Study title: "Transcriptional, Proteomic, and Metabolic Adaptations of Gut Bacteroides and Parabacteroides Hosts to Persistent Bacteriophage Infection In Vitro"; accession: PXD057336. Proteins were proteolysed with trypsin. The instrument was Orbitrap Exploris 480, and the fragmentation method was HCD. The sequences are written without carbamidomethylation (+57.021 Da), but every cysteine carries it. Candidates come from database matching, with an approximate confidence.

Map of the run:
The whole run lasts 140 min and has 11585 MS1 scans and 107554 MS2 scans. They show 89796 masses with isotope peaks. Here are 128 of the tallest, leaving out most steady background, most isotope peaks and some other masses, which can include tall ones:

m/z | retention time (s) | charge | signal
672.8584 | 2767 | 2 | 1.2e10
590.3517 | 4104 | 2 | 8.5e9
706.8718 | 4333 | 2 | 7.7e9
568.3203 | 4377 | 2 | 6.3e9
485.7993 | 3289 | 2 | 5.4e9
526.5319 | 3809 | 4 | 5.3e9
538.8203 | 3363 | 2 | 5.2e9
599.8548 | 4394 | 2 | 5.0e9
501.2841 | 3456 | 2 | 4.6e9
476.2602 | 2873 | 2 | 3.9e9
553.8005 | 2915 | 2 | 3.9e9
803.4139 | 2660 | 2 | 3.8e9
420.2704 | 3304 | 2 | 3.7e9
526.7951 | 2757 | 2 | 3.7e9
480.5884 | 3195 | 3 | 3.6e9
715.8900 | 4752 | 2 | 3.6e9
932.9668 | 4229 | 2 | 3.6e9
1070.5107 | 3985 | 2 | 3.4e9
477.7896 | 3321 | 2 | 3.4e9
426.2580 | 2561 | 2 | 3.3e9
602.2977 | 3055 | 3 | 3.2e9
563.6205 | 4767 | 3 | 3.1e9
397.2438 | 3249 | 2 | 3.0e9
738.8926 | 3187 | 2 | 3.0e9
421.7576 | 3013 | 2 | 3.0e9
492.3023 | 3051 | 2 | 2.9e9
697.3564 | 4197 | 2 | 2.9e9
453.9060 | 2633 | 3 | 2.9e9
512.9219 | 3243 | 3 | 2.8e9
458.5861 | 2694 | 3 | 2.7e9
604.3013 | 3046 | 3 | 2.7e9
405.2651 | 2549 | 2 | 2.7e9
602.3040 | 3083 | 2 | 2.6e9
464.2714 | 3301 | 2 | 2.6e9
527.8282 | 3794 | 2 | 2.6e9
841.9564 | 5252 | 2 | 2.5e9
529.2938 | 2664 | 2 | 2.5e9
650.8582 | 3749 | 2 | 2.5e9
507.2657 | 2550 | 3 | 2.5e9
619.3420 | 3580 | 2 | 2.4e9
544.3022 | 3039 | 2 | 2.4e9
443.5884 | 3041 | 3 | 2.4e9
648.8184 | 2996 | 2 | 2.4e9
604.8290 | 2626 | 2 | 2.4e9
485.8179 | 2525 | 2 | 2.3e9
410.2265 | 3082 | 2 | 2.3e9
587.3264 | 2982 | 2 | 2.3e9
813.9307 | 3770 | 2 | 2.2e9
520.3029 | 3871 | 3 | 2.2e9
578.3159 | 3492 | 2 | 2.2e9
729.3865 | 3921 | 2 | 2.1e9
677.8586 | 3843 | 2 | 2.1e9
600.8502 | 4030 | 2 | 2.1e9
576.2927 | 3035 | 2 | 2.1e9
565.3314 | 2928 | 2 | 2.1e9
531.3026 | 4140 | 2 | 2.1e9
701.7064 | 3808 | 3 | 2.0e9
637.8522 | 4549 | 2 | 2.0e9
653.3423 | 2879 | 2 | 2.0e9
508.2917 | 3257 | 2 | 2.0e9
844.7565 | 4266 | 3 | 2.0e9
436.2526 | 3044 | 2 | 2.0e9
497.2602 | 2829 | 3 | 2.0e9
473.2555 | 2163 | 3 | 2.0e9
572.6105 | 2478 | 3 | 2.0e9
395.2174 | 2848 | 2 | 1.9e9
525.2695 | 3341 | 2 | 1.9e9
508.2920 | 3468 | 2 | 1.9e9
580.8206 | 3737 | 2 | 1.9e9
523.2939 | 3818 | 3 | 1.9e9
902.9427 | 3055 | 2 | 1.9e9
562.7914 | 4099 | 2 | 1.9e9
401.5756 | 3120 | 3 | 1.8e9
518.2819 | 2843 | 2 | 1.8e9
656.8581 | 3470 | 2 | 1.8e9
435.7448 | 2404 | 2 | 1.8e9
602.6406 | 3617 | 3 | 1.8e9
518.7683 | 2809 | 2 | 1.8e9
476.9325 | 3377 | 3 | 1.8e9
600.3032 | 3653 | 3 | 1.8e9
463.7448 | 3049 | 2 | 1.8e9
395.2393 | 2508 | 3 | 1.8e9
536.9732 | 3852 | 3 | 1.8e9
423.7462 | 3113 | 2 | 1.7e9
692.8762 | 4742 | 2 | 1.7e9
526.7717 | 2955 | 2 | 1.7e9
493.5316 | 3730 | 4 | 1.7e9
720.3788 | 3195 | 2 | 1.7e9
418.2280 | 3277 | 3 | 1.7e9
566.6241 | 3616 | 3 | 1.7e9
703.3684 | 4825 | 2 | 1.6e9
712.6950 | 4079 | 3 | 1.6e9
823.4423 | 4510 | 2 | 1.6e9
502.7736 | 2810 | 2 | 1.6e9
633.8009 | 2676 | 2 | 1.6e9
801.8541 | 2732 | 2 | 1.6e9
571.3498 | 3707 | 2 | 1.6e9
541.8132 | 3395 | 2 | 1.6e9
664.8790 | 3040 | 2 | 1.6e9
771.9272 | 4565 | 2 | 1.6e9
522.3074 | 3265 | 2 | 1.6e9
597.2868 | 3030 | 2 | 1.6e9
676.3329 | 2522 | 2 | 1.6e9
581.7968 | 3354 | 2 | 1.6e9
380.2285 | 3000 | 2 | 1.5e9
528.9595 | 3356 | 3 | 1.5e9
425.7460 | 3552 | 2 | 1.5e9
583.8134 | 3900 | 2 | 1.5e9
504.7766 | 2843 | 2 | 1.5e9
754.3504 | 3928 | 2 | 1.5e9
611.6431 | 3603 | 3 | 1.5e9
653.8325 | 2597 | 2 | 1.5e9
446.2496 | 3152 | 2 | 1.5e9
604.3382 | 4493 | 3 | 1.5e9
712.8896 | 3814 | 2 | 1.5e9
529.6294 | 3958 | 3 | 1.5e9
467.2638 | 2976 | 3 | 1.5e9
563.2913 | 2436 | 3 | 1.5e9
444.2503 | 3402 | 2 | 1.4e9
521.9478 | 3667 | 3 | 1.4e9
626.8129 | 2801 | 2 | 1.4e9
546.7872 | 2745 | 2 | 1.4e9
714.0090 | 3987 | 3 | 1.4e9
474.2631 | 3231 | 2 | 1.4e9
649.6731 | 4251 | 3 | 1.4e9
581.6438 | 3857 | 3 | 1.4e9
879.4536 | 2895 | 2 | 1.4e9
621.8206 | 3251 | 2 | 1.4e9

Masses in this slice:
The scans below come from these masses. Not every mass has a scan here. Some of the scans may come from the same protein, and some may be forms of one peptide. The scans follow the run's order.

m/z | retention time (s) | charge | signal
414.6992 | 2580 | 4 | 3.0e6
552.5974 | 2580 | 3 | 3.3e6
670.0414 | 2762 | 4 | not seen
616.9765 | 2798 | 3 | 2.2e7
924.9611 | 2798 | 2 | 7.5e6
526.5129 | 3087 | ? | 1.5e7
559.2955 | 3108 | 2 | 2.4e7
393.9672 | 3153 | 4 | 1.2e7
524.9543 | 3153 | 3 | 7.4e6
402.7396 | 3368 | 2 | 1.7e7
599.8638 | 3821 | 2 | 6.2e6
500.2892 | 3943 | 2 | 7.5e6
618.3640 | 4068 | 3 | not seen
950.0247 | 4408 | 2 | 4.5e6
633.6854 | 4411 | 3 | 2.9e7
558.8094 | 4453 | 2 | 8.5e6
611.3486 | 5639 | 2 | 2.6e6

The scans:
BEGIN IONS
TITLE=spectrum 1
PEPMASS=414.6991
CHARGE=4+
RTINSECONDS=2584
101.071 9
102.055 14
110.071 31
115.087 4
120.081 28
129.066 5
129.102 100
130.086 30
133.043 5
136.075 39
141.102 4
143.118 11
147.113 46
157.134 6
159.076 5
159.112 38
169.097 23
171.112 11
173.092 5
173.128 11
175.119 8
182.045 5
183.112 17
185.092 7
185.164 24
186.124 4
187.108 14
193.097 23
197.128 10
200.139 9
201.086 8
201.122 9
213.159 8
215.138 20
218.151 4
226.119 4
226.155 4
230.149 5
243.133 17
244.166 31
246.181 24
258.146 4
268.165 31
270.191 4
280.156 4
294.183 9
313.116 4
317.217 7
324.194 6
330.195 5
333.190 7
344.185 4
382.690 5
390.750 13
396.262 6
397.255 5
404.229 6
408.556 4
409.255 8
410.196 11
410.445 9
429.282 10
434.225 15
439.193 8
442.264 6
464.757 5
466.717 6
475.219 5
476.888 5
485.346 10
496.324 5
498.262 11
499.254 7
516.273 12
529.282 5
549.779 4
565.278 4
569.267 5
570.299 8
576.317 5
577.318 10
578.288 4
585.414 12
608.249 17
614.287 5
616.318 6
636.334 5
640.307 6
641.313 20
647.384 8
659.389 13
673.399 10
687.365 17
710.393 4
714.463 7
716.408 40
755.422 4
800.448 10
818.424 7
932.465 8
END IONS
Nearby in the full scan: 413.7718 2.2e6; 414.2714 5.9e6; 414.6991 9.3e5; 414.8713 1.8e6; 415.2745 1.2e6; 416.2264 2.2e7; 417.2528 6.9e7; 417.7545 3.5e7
What each peak is:
mz,ion
147.113,y1
218.151,y2
183.112,y3²⁺
280.156,y5²⁺
187.108,y5³⁺
616.318,y6
439.193,y11³⁺
476.888,y12³⁺
129.102,y1-H2O
130.086,y1-NH3
201.122,y2-NH3
404.229,y4-H2O
569.267,y10-H2O²⁺
324.194,b3-NH3
101.071,a1
200.139,a2
410.196,prec-H2O⁴⁺
410.445,prec-NH3⁴⁺
102.055,immonium E
110.071,immonium H
120.081,immonium F
133.043,immonium C(cam)
Rank 1: QVLCHECIGHGFAK (fairly high)
Source protein: BACON domain-containing protein (DWX27_11310, A0AAQ0LSH2, Bacteroides intestinalis)

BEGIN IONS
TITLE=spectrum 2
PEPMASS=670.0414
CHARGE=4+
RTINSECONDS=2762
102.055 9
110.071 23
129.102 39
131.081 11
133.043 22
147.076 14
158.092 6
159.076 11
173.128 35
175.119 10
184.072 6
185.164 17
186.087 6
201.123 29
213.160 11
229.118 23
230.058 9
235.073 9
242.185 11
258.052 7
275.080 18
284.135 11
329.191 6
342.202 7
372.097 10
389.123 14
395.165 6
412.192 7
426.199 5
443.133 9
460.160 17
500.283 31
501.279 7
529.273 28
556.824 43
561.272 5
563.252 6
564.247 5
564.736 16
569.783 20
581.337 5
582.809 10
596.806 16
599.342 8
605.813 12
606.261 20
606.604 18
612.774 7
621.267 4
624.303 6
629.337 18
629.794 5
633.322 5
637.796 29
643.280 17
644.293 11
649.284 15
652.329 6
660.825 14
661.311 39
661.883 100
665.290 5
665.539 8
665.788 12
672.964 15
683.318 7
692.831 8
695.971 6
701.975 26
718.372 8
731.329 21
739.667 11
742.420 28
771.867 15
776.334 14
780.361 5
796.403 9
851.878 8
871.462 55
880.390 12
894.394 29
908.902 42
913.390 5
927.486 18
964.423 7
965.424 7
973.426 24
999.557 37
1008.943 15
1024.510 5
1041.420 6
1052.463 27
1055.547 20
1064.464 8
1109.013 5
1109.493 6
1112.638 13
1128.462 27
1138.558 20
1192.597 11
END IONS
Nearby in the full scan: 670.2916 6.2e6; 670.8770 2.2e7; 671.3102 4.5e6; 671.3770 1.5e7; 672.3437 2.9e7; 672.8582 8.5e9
What each peak is: none
Rank 1: unknown
A peptide near this m/z would explain some peaks: EVIKEIQTAGPR (2+), giving y1 175.119, b2 229.118, y3 329.191, b3 342.202, y5 501.279, b5 599.342, y6 629.337, y7 742.420, y8 871.462, y9 999.557, y10 1112.638

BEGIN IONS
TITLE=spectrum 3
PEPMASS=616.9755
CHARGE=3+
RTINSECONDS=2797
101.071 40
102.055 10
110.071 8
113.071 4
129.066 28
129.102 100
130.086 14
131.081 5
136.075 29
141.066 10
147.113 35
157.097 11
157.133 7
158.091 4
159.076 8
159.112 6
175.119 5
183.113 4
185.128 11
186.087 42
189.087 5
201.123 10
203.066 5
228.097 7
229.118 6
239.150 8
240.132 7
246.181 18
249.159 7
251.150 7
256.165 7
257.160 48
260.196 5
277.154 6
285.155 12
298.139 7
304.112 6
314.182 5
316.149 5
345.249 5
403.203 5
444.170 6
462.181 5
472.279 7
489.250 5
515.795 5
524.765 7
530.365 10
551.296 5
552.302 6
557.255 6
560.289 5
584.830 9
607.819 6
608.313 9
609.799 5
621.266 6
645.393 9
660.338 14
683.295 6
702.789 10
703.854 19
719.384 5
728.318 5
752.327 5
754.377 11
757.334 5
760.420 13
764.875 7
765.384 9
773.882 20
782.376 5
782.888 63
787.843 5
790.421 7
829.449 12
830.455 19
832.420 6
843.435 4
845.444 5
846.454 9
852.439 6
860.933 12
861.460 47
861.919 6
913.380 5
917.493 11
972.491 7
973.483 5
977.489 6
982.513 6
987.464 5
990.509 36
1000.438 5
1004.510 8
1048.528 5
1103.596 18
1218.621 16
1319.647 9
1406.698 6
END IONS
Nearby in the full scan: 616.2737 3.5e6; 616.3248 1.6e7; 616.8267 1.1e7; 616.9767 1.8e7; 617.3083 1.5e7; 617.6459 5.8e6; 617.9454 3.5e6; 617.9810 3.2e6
What each peak is:
mz,ion
147.113,y1
246.181,y2
345.249,y3
530.365,y5
645.393,y6
760.420,y7
861.460,y8
990.509,y9
1103.596,y10
552.302,y10²⁺
1218.621,y11
660.338,y12²⁺
1406.698,y13
703.854,y13²⁺
754.377,y14²⁺
782.888,y15²⁺
832.420,y16²⁺
860.933,y17²⁺
129.066,b2
186.087,b3
285.155,b4
129.102,y1-H2O
130.086,y1-NH3
972.491,y9-H2O
973.483,y9-NH3
773.882,y15-H2O²⁺
728.318,b9-H2O
101.071,a2
158.091,a3
257.160,a4
131.081,int(GT-CO)
141.066,int(GT-H2O)
157.097,int(GV)
159.076,int(GT)
189.087,int(TS)
201.123,int(DL-CO)
229.118,int(DL)
304.112,int(STD)
102.055,immonium E
Rank 1: GAGVGTSTDLETDDGKVVK (high)
Source protein: BACON domain-containing protein (DWX27_11310, A0AAQ0LSH2, Bacteroides intestinalis)

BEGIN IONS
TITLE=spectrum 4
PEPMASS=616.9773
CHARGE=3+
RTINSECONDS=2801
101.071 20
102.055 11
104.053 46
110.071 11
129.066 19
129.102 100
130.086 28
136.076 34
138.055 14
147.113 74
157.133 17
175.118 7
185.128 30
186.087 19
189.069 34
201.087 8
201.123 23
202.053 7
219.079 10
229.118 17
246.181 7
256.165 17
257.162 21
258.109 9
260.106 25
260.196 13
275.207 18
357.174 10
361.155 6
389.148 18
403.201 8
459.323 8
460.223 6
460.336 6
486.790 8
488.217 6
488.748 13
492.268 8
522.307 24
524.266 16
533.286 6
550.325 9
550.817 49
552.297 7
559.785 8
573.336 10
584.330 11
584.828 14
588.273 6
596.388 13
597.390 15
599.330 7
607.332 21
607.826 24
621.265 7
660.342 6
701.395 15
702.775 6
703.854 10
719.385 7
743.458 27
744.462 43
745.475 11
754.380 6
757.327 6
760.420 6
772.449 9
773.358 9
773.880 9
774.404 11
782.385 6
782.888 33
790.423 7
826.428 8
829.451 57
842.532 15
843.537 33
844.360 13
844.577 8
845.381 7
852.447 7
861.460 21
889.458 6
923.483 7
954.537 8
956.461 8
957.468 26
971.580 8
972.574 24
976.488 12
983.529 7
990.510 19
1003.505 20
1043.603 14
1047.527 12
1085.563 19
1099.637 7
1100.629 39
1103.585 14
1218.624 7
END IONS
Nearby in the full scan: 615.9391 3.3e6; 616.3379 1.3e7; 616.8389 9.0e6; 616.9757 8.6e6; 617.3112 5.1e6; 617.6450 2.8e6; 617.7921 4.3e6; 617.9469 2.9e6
The same precursor as scan 3 and at about the same time. The peaks in common include scan 3's y9, y10, y10²⁺, y11, y12²⁺, y13²⁺, y14²⁺ and y15²⁺.
What each peak is:
mz,ion
147.113,y1
246.181,y2
760.420,y7
861.460,y8
990.510,y9
1103.585,y10
552.297,y10²⁺
1218.624,y11
660.342,y12²⁺
703.854,y13²⁺
754.380,y14²⁺
782.888,y15²⁺
129.066,b2
186.087,b3
129.102,y1-H2O
130.086,y1-NH3
773.880,y15-H2O²⁺
101.071,a2
102.055,immonium E
Rank 1: GAGVGTSTDLETDDGKVVK (high)
Source protein: BACON domain-containing protein (DWX27_11310, A0AAQ0LSH2, Bacteroides intestinalis)
Looks chimeric with: LAAM[Oxidation]GAQNAQLK (2+), giving b2 185.128, b3 256.165, y2 260.196, b4 403.201, b5 460.223, y5 573.336, y6 701.395, b8 773.358, y8 829.451, y9 976.488, y10 1047.527

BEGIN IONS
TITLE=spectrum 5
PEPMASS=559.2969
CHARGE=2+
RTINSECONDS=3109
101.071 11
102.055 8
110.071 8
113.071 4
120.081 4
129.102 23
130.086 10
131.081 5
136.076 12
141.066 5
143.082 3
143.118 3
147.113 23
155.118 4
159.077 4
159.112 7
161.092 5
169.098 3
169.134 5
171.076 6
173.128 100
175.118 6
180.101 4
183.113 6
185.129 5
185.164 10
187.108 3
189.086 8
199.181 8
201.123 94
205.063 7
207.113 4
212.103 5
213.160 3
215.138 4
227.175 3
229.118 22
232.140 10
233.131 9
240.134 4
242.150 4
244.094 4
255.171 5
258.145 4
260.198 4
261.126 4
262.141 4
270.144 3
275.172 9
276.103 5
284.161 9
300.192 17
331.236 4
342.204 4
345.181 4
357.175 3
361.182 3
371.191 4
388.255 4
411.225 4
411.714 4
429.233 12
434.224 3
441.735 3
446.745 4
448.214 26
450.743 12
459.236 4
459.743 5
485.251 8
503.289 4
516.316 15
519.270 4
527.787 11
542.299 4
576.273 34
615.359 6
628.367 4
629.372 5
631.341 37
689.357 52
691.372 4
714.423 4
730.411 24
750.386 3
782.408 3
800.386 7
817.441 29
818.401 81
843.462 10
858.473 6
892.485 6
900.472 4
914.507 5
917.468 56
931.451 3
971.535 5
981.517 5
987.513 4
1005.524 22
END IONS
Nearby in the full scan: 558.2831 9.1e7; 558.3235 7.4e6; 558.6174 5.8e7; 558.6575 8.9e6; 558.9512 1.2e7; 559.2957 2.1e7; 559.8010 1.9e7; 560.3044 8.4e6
What each peak is:
mz,ion
175.118,y1
232.140,y2
361.182,y3
448.214,y4
576.273,y5
689.357,y6
345.181,y6²⁺
818.401,y7
917.468,y8
459.236,y8²⁺
201.123,b2
300.192,b3
429.233,b4
800.386,y7-H2O
183.113,b2-H2O
411.225,b4-H2O
173.128,a2
185.164,int(LV-CO)
213.160,int(LV)
229.118,int(VE)
242.150,int(LQ)
342.204,int(LVE)
371.191,int(ELQ)
101.071,immonium Q
102.055,immonium E
Rank 1: SLVELQSEGR (high)
Source protein: Ribonuclease E/G (DW712_02115, A0A139LSF9, Bacteroides intestinalis)
Looks chimeric with: LSTSVDGALGAK (2+), giving y1 147.113, y3 275.172, y4 388.255, y6 516.316, y7 631.341, y8 730.411, y9 817.441, y11 1005.524

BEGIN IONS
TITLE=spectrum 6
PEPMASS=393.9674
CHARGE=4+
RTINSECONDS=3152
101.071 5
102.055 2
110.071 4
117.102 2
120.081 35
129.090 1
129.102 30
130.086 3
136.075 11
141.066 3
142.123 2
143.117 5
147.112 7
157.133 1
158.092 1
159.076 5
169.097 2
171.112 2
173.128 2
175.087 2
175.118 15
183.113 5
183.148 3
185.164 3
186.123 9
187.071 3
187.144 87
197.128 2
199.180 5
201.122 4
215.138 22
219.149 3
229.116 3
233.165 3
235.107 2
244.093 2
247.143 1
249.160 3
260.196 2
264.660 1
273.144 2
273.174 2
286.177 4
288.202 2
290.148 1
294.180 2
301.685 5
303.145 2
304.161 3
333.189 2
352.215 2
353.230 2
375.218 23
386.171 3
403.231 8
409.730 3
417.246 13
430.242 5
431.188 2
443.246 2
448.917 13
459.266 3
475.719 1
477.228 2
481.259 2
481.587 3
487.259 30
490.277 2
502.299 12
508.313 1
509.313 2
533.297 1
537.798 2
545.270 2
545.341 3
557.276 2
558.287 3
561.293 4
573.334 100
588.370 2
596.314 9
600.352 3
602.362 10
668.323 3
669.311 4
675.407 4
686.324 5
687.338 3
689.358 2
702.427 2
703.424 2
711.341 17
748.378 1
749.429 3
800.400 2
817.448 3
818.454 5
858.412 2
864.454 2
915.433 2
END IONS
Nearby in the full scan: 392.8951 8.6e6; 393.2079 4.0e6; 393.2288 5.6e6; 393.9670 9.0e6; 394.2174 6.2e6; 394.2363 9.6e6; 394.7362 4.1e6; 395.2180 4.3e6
What each peak is:
mz,ion
175.118,y1
304.161,y2
417.246,y3
545.341,y4
273.174,y4²⁺
602.362,y5
301.685,y5²⁺
749.429,y6
375.218,y6²⁺
864.454,y7
537.798,y9²⁺
448.917,y11³⁺
487.259,y12³⁺
229.116,b2
596.314,b5
158.092,y1-NH3
264.660,y4-NH3²⁺
290.148,b5-NH3²⁺
201.122,a2
333.189,int(FGK)
102.055,immonium E
120.081,immonium F
Rank 1: IDNRPIDFGKIER (high)
Source protein: ATP-dependent dethiobiotin synthetase BioD (bioD, A0A4Q5HCT5, Bacteroides intestinalis)

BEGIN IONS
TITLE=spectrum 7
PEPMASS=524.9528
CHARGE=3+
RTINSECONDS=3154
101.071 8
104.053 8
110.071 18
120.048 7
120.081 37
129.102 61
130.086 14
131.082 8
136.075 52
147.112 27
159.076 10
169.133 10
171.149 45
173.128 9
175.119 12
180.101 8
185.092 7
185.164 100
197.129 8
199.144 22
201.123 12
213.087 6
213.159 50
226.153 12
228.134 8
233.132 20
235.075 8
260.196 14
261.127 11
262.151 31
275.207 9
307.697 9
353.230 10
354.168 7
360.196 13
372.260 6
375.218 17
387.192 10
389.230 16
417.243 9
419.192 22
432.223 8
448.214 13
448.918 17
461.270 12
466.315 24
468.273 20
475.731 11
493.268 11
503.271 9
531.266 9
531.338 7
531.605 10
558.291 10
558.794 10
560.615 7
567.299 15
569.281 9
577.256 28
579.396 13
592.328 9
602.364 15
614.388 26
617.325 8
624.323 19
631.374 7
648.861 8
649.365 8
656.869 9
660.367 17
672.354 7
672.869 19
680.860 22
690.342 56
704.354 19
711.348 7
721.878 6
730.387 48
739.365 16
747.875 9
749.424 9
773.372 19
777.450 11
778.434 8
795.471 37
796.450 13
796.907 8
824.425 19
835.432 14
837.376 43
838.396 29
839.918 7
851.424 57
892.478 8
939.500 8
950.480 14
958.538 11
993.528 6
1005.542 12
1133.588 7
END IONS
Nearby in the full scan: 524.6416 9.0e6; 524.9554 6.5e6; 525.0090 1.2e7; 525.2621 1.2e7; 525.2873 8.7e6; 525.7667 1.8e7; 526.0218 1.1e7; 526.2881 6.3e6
Same neutral mass as scan 6, at another charge and at about the same time. Recurring here: that scan's y1, y3, y5, y6, y6²⁺ and y11³⁺.
What each peak is:
mz,ion
175.119,y1
417.243,y3
602.364,y5
749.424,y6
375.218,y6²⁺
672.869,y11²⁺
448.918,y11³⁺
730.387,y12²⁺
824.425,b7
721.878,y12-NH3²⁺
201.123,a2
120.081,immonium F
Rank 1: IDNRPIDFGKIER (fairly high)
Source protein: ATP-dependent dethiobiotin synthetase BioD (bioD, A0A4Q5HCT5, Bacteroides intestinalis)
Looks chimeric with: RPVILTDYPKEIK (3+), giving y1 147.112, y2 260.196, b3 353.230, b4 466.315, b5 579.396, y5 614.388, y6 777.450, b7 795.471, y7 892.478, b8 958.538, y8 993.528

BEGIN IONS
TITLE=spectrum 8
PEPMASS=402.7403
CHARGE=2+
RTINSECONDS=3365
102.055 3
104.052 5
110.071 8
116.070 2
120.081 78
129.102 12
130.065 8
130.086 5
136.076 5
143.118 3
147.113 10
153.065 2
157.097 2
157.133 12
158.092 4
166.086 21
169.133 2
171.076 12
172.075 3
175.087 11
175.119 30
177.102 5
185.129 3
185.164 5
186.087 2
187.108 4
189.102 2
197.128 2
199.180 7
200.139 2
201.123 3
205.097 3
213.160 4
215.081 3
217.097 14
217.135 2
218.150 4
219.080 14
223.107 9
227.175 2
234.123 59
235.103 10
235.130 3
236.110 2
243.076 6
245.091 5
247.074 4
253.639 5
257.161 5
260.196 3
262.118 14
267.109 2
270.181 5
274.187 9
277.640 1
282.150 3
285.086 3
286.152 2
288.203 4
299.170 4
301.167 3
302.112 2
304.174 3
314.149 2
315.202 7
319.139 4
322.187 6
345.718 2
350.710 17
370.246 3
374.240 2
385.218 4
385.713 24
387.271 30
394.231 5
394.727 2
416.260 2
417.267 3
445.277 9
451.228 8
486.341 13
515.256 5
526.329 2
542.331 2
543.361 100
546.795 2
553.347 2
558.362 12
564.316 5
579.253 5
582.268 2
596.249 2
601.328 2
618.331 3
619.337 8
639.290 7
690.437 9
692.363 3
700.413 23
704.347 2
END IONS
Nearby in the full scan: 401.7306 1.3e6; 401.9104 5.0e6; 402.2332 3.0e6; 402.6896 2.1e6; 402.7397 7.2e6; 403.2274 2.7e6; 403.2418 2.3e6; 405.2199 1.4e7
What each peak is:
mz,ion
175.119,y1
274.187,y2
387.271,y3
486.341,y4
543.361,y5
345.718,y6²⁺
262.118,b2
319.139,b3
158.092,y1-NH3
257.161,y2-NH3
370.246,y3-NH3
526.329,y5-NH3
245.091,b2-NH3
302.112,b3-NH3
234.123,a2
129.102,int(GV-CO)
157.097,int(GV)
177.102,int(FG-CO)
185.164,int(VI-CO)
205.097,int(FG)
213.160,int(VI)
270.181,int(GVI)
120.081,immonium F
Rank 1: NFGVIVR (high)
Source protein: Ribonuclease E/G (DW712_02115, A0A139LSF9, Bacteroides intestinalis)
Looks chimeric with: ALHEMGF (2+), giving y1 166.086, b2 185.129, y2 223.107, b3 322.187, b4 451.228, b5 582.268, b6 639.290

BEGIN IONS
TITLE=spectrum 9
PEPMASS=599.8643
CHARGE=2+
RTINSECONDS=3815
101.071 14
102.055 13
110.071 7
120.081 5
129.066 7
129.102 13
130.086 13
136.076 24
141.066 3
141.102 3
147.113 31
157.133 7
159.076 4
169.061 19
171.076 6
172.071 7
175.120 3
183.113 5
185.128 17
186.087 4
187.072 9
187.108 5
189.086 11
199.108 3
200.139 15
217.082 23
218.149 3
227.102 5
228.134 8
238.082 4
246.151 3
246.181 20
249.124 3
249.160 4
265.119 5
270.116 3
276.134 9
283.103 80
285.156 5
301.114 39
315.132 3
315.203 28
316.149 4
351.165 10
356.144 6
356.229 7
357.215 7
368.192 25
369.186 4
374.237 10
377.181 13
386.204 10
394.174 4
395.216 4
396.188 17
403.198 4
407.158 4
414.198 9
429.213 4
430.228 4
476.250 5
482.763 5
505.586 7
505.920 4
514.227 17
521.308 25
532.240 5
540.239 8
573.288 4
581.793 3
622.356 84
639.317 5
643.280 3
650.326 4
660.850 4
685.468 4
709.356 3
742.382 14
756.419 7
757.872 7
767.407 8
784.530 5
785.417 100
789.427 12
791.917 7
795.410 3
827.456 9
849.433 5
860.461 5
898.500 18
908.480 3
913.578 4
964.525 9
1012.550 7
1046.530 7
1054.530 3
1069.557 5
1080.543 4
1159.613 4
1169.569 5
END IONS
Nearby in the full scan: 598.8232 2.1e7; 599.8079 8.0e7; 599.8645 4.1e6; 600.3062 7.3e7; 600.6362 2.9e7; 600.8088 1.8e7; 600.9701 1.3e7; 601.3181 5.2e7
What each peak is:
mz,ion
147.113,y1
246.181,y2
685.468,y6
784.530,y7
913.578,y8
285.156,b3
414.198,b4
130.086,y1-NH3
396.188,b4-H2O
129.102,a2
386.204,a4
101.071,immonium Q
102.055,immonium E
Rank 1: VGQEVVVQIVK picked at isotope +1 (low) / VGQEVVVIQVK picked at isotope +1 (very low)
The order of two neighbouring residues is in doubt.
Source protein: Ribonuclease E/G (DW712_02115, A0A139LSF9, Bacteroides intestinalis), if the peptide is right

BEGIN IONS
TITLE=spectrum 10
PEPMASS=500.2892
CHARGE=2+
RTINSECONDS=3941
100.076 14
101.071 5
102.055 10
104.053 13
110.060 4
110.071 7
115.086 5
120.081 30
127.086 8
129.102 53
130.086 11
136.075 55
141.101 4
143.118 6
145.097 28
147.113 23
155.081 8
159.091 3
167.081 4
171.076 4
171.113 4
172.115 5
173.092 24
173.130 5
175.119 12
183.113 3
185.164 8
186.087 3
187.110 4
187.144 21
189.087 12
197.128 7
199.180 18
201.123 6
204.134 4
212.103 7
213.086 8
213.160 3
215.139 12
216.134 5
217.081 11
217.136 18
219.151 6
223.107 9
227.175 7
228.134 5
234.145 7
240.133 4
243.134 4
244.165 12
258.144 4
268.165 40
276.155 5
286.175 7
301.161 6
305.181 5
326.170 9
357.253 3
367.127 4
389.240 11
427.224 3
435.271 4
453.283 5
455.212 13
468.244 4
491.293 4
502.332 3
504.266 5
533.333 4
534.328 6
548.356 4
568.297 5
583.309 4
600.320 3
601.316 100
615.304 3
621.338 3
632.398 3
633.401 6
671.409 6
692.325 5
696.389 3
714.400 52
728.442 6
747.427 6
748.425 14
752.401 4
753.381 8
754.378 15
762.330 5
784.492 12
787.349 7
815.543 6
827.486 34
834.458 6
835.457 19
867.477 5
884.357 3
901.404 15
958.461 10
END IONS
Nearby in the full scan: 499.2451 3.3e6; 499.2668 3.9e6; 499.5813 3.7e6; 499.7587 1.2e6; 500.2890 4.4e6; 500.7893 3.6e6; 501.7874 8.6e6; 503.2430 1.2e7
What each peak is:
mz,ion
147.113,y1
276.155,y2
389.240,y3
504.266,y4
601.316,y5
301.161,y5²⁺
714.400,y6
827.486,y7
173.092,b2
286.175,b3
129.102,y1-H2O
130.086,y1-NH3
258.144,y2-H2O
583.309,y5-H2O
696.389,y6-H2O
155.081,b2-H2O
268.165,b3-H2O
835.457,b8-H2O
145.097,a2
326.170,int(LPD)
455.212,int(PDLE)
102.055,immonium E
Rank 1: ATILPDLEK (high)
Source protein: Ribonuclease E/G (DW712_02115, A0A139LSF9, Bacteroides intestinalis)

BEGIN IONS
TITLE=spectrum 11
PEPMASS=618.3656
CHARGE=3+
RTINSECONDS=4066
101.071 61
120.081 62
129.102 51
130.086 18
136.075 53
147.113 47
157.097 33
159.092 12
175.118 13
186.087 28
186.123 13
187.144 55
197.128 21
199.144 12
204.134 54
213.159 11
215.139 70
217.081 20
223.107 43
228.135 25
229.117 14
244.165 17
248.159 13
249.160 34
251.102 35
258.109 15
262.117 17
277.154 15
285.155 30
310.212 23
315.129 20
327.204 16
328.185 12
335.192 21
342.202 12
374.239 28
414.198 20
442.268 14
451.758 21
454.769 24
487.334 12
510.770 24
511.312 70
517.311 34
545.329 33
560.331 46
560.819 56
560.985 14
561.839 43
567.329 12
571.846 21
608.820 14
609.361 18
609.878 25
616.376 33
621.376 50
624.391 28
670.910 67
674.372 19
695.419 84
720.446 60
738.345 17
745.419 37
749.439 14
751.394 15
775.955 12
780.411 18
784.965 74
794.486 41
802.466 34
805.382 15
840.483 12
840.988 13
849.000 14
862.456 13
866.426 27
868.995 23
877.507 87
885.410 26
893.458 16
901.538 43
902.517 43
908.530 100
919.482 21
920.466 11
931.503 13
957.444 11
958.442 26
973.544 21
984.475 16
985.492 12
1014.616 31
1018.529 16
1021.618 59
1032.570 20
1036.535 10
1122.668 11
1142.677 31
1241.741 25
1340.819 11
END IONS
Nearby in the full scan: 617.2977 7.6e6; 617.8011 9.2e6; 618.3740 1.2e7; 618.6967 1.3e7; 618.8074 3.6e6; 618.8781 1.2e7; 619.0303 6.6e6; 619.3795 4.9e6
What each peak is:
mz,ion
147.113,y1
248.159,y2
335.192,y3
545.329,y5
674.372,y6
802.466,y7
901.538,y8
1014.616,y9
1142.677,y10
571.846,y10²⁺
1241.741,y11
621.376,y11²⁺
1340.819,y12
670.910,y12²⁺
720.446,y13²⁺
784.965,y14²⁺
849.000,y15²⁺
877.507,y16²⁺
157.097,b2
285.155,b3
414.198,b4
130.086,y1-NH3
159.092,y3-H2O²⁺
442.268,y8-H2O²⁺
775.955,y14-H2O²⁺
840.483,y15-NH3²⁺
868.995,y16-NH3²⁺
129.102,a2
315.129,int(GQE)
327.204,int(VVQ)
328.185,int(EVV)
101.071,immonium Q
840.988,y15-NH3²⁺ M+1
Rank 1: VGQEVVVQIVKEPISTK (high)
Source protein: Ribonuclease E/G (DW712_02115, A0A139LSF9, Bacteroides intestinalis)
Looks chimeric with: LTINVAHLGLGK (2+), giving y2 204.134, b2 215.139, y4 374.239, y7 695.419, y8 794.486, y9 908.530, y10 1021.618, y11 1122.668

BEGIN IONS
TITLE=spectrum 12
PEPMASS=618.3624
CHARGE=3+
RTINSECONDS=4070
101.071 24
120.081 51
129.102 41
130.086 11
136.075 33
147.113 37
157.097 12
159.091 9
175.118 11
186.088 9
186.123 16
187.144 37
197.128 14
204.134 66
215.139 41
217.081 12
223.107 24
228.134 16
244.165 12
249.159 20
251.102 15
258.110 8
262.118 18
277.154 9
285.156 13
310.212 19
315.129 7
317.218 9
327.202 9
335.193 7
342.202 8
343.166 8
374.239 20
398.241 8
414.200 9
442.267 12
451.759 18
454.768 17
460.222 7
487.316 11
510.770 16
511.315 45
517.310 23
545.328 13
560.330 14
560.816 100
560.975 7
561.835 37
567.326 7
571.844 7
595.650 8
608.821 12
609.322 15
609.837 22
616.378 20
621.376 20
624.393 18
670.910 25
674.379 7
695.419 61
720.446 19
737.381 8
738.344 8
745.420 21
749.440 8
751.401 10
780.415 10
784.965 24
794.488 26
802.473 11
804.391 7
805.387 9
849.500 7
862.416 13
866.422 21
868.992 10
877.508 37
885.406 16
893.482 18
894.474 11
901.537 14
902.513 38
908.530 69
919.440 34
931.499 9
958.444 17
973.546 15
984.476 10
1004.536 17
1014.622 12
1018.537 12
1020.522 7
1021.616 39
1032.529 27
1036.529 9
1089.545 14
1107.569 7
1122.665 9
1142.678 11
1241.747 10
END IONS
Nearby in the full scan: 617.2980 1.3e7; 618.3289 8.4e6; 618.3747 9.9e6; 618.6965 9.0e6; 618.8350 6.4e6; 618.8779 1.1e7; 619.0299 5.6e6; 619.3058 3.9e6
The same precursor as scan 11 and at about the same time. Shared peaks include that scan's y10, y10²⁺, y11, y11²⁺, y12²⁺, y13²⁺, y14²⁺ and y16²⁺.
What each peak is:
mz,ion
147.113,y1
335.193,y3
545.328,y5
674.379,y6
802.473,y7
901.537,y8
1014.622,y9
1142.678,y10
571.844,y10²⁺
1241.747,y11
621.376,y11²⁺
670.910,y12²⁺
720.446,y13²⁺
784.965,y14²⁺
877.508,y16²⁺
157.097,b2
285.156,b3
414.200,b4
130.086,y1-NH3
442.267,y8-H2O²⁺
868.992,y16-NH3²⁺
129.102,a2
101.071,immonium Q
Rank 1: VGQEVVVQIVKEPISTK (high)
Source protein: Ribonuclease E/G (DW712_02115, A0A139LSF9, Bacteroides intestinalis)
Looks chimeric with: LTINVAHLGLGK (2+), giving y2 204.134, b2 215.139, y3 317.218, y4 374.239, y7 695.419, y8 794.488, y9 908.530, y10 1021.616, y11 1122.665

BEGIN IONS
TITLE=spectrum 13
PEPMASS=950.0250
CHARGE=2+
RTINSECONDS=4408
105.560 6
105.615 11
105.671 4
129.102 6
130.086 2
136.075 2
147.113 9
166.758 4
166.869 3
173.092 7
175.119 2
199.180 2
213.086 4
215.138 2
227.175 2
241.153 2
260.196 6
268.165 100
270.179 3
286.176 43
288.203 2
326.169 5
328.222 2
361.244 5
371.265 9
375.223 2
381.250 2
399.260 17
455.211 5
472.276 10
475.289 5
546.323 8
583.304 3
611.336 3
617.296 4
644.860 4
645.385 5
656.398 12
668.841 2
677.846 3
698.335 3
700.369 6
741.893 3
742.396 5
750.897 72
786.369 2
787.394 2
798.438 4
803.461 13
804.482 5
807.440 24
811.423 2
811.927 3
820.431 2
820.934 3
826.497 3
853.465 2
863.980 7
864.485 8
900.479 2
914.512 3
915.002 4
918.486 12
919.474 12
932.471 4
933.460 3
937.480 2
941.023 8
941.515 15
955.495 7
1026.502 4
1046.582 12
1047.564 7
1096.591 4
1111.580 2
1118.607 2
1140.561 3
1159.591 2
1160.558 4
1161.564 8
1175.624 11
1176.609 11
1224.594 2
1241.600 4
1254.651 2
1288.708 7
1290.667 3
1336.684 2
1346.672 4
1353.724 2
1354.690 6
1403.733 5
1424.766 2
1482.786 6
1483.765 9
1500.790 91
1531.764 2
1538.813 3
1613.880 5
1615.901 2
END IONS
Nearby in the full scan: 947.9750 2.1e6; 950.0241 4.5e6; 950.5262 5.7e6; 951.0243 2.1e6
Against scan 10, the neutral mass is about 899.47 Da heavier. Shared peaks include that scan's b2, b3 and y1. Moved by the same mass, divided by the ion's charge: that scan's y2 to 1175.624 (y11 here), y3 to 1288.708 (y12 here), y4 to 1403.733 (y13 here), y5 to 1500.790 (y14 here), y5²⁺ to 750.897 (y14²⁺ here).
What each peak is:
mz,ion
147.113,y1
260.196,y2
361.244,y3
475.289,y4
546.323,y5
803.461,y8
918.486,y9
1046.582,y10
1175.624,y11
1288.708,y12
644.860,y12²⁺
1403.733,y13
1500.790,y14
750.897,y14²⁺
1613.880,y15
807.440,y15²⁺
863.980,y16²⁺
914.512,y17²⁺
173.092,b2
286.176,b3
399.260,b4
611.336,b6
853.465,b8
1096.591,b10
1254.651,b12
1353.724,b13
1424.766,b14
1538.813,b15
820.431,b16²⁺
129.102,y1-H2O
130.086,y1-NH3
900.479,y9-H2O
1482.786,y14-H2O
1483.765,y14-NH3
741.893,y14-H2O²⁺
798.438,y15-H2O²⁺
268.165,b3-H2O
381.250,b4-H2O
811.423,b16-H2O²⁺
371.265,a4
941.023,prec-H2O²⁺
941.515,prec-NH3²⁺
199.180,int(IL-CO)
213.086,int(PD)
215.138,int(TI)
227.175,int(IL)
326.169,int(LPD)
328.222,int(TIL)
455.211,int(PDLE)
583.304,int(PDLEK)
698.335,int(PDLEKD)
811.927,b16-H2O²⁺ M+1
820.934,b16²⁺ M+1
864.485,y16²⁺ M+1
Rank 1: ATILPDLEKDGTVANTLK (high)
Source protein: Ribonuclease E/G (DW712_02115, A0A139LSF9, Bacteroides intestinalis)

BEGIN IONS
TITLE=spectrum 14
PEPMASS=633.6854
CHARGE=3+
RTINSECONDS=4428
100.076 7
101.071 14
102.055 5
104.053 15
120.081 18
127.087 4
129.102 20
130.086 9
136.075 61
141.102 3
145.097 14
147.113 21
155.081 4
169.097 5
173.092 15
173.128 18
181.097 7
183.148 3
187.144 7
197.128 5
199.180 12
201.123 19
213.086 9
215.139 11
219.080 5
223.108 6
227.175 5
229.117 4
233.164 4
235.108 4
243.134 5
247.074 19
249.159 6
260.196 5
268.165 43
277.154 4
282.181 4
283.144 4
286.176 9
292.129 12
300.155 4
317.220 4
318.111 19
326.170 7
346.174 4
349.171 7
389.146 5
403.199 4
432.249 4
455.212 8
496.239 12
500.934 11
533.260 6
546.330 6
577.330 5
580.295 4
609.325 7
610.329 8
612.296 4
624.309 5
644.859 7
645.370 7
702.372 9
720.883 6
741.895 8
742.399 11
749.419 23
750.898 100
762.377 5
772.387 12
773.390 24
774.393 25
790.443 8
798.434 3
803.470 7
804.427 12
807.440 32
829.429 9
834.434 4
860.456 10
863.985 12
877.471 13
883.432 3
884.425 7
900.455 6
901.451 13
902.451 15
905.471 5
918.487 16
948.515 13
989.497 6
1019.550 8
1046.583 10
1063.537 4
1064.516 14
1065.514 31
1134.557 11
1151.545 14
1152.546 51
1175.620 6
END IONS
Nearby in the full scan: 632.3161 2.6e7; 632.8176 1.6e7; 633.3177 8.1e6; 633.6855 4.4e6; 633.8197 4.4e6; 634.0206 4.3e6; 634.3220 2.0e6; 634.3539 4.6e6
The same neutral mass as scan 13, in a different charge state and at about the same time. Shared peaks include scan 13's y5, y9, y10, y11, y12²⁺, y14²⁺, y15²⁺ and y16²⁺.
What each peak is:
mz,ion
147.113,y1
260.196,y2
546.330,y5
918.487,y9
1046.583,y10
1175.620,y11
644.859,y12²⁺
702.372,y13²⁺
750.898,y14²⁺
807.440,y15²⁺
863.985,y16²⁺
173.092,b2
286.176,b3
129.102,y1-H2O
130.086,y1-NH3
741.895,y14-H2O²⁺
798.434,y15-H2O²⁺
155.081,b2-H2O
268.165,b3-H2O
145.097,a2
326.170,int(LPD)
455.212,int(PDLE)
102.055,immonium E
742.399,y14-H2O²⁺ M+1
Rank 1: ATILPDLEKDGTVANTLK (high)
Source protein: Ribonuclease E/G (DW712_02115, A0A139LSF9, Bacteroides intestinalis)
Looks chimeric with: ISYQYIFSDK (2+), giving b2 201.123, y3 349.171, y4 496.239, y5 609.325, y6 772.387

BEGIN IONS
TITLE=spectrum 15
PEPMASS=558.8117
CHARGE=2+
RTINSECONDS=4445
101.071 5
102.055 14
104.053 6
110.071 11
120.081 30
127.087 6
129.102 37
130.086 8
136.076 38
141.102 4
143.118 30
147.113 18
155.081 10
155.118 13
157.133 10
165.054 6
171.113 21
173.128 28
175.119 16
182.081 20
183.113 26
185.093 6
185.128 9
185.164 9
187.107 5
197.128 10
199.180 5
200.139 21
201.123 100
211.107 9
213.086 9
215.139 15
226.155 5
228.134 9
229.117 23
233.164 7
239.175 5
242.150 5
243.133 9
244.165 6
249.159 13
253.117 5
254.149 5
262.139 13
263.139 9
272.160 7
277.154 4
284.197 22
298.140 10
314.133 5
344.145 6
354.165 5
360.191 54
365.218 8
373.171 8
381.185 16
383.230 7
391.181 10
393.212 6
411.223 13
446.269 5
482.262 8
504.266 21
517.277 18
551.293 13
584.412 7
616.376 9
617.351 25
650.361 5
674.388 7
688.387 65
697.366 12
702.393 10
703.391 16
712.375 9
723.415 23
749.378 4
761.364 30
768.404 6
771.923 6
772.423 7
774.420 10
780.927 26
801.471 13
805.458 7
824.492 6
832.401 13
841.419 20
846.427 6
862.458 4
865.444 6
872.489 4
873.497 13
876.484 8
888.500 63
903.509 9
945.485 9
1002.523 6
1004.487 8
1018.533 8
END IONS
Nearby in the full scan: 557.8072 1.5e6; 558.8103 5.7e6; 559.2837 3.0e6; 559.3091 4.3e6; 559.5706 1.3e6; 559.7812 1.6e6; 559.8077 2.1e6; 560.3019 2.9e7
What each peak is:
mz,ion
147.113,y1
262.139,y2
391.181,y3
504.266,y4
617.351,y5
688.387,y6
801.471,y7
888.500,y8
229.117,b2
129.102,y1-H2O
130.086,y1-NH3
373.171,y3-H2O
211.107,b2-H2O
298.140,b3-H2O
411.223,b4-H2O
482.262,b5-H2O
102.055,a1
201.123,a2
254.149,int(SIA-H2O)
272.160,int(SIA)
Rank 1: EVSIALLEDK (high)
Source protein: Ribonuclease E/G (DW712_02115, A0A139LSF9, Bacteroides intestinalis)

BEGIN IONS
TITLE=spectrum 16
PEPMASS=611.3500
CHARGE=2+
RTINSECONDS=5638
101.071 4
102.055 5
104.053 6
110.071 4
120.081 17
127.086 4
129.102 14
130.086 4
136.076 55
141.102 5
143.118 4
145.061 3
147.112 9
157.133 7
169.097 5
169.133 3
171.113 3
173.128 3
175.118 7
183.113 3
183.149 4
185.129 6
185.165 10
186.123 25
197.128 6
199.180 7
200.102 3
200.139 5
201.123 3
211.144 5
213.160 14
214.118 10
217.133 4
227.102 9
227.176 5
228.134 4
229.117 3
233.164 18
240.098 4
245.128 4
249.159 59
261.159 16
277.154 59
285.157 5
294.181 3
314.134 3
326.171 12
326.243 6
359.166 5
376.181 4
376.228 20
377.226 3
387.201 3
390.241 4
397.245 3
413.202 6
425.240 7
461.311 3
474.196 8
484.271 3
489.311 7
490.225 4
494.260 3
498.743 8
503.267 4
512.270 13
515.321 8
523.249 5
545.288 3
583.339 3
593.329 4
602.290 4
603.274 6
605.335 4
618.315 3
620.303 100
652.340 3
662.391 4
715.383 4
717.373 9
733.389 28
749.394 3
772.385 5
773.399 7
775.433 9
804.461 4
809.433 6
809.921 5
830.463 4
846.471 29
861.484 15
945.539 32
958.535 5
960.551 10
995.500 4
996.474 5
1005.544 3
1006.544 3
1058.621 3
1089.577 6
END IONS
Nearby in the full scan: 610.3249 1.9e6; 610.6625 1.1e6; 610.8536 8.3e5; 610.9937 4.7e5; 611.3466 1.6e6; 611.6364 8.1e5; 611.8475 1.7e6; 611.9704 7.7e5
What each peak is:
mz,ion
147.112,y1
376.181,y3
523.249,y4
620.303,y5
733.389,y6
846.471,y7
945.539,y8
1058.621,y9
277.154,b2
489.311,b4
960.551,b8
129.102,y1-H2O
130.086,y1-NH3
602.290,y5-H2O
603.274,y5-NH3
715.383,y6-H2O
249.159,a2
461.311,a4
183.149,int(IP-CO)
185.165,int(LV-CO)
199.180,int(LI-CO)
211.144,int(IP)
213.160,int(LV)
217.133,int(PF-CO)
227.176,int(LI)
245.128,int(PF)
326.243,int(LVL)
474.196,int(PFND)
120.081,immonium F
136.076,immonium Y
Rank 1: YLVLIPFNDK (high)
Source protein: Ribonuclease E/G (DW712_02115, A0A139LSF9, Bacteroides intestinalis)

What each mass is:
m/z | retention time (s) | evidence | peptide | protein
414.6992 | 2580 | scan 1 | QVLCHECIGHGFAK | BACON domain-containing protein (A0AAQ0LSH2)
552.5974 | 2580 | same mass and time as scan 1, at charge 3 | QVLCHECIGHGFAK | BACON domain-containing protein (A0AAQ0LSH2)
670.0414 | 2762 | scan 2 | unknown | -
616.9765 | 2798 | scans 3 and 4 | GAGVGTSTDLETDDGKVVK | BACON domain-containing protein (A0AAQ0LSH2)
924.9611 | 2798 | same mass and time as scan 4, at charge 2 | GAGVGTSTDLETDDGKVVK | BACON domain-containing protein (A0AAQ0LSH2)
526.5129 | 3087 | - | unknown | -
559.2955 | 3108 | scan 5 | SLVELQSEGR | Ribonuclease E/G (A0A139LSF9)
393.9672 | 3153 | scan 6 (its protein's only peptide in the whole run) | IDNRPIDFGKIER | bioD (rests on one peptide)
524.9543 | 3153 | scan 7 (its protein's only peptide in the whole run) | IDNRPIDFGKIER | bioD (rests on one peptide)
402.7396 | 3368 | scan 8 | NFGVIVR | Ribonuclease E/G (A0A139LSF9)
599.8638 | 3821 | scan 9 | VGQEVVVQIVK picked at isotope +1 (uncertain) | Ribonuclease E/G (A0A139LSF9), if the peptide is right
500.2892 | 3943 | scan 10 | ATILPDLEK | Ribonuclease E/G (A0A139LSF9)
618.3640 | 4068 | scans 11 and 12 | VGQEVVVQIVKEPISTK | Ribonuclease E/G (A0A139LSF9)
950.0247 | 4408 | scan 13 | ATILPDLEKDGTVANTLK | Ribonuclease E/G (A0A139LSF9)
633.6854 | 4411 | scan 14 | ATILPDLEKDGTVANTLK | Ribonuclease E/G (A0A139LSF9)
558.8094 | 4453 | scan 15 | EVSIALLEDK | Ribonuclease E/G (A0A139LSF9)
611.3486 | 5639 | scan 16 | YLVLIPFNDK | Ribonuclease E/G (A0A139LSF9)

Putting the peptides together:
- Scans 1, 3 and 4: 2 peptides of BACON domain-containing protein (DWX27_11310, A0AAQ0LSH2, Bacteroides intestinalis). These scans cover residues 221-239 and 400-413 of its 574 residues.
- Scans 5, 8, 10, 11, 12, 13, 14, 15 and 16: 7 peptides of Ribonuclease E/G (DW712_02115, A0A139LSF9, Bacteroides intestinalis). These scans cover residues 13-32, 100-134, 148-157 and 184-190 of its 524 residues. Scan 9 may belong here too.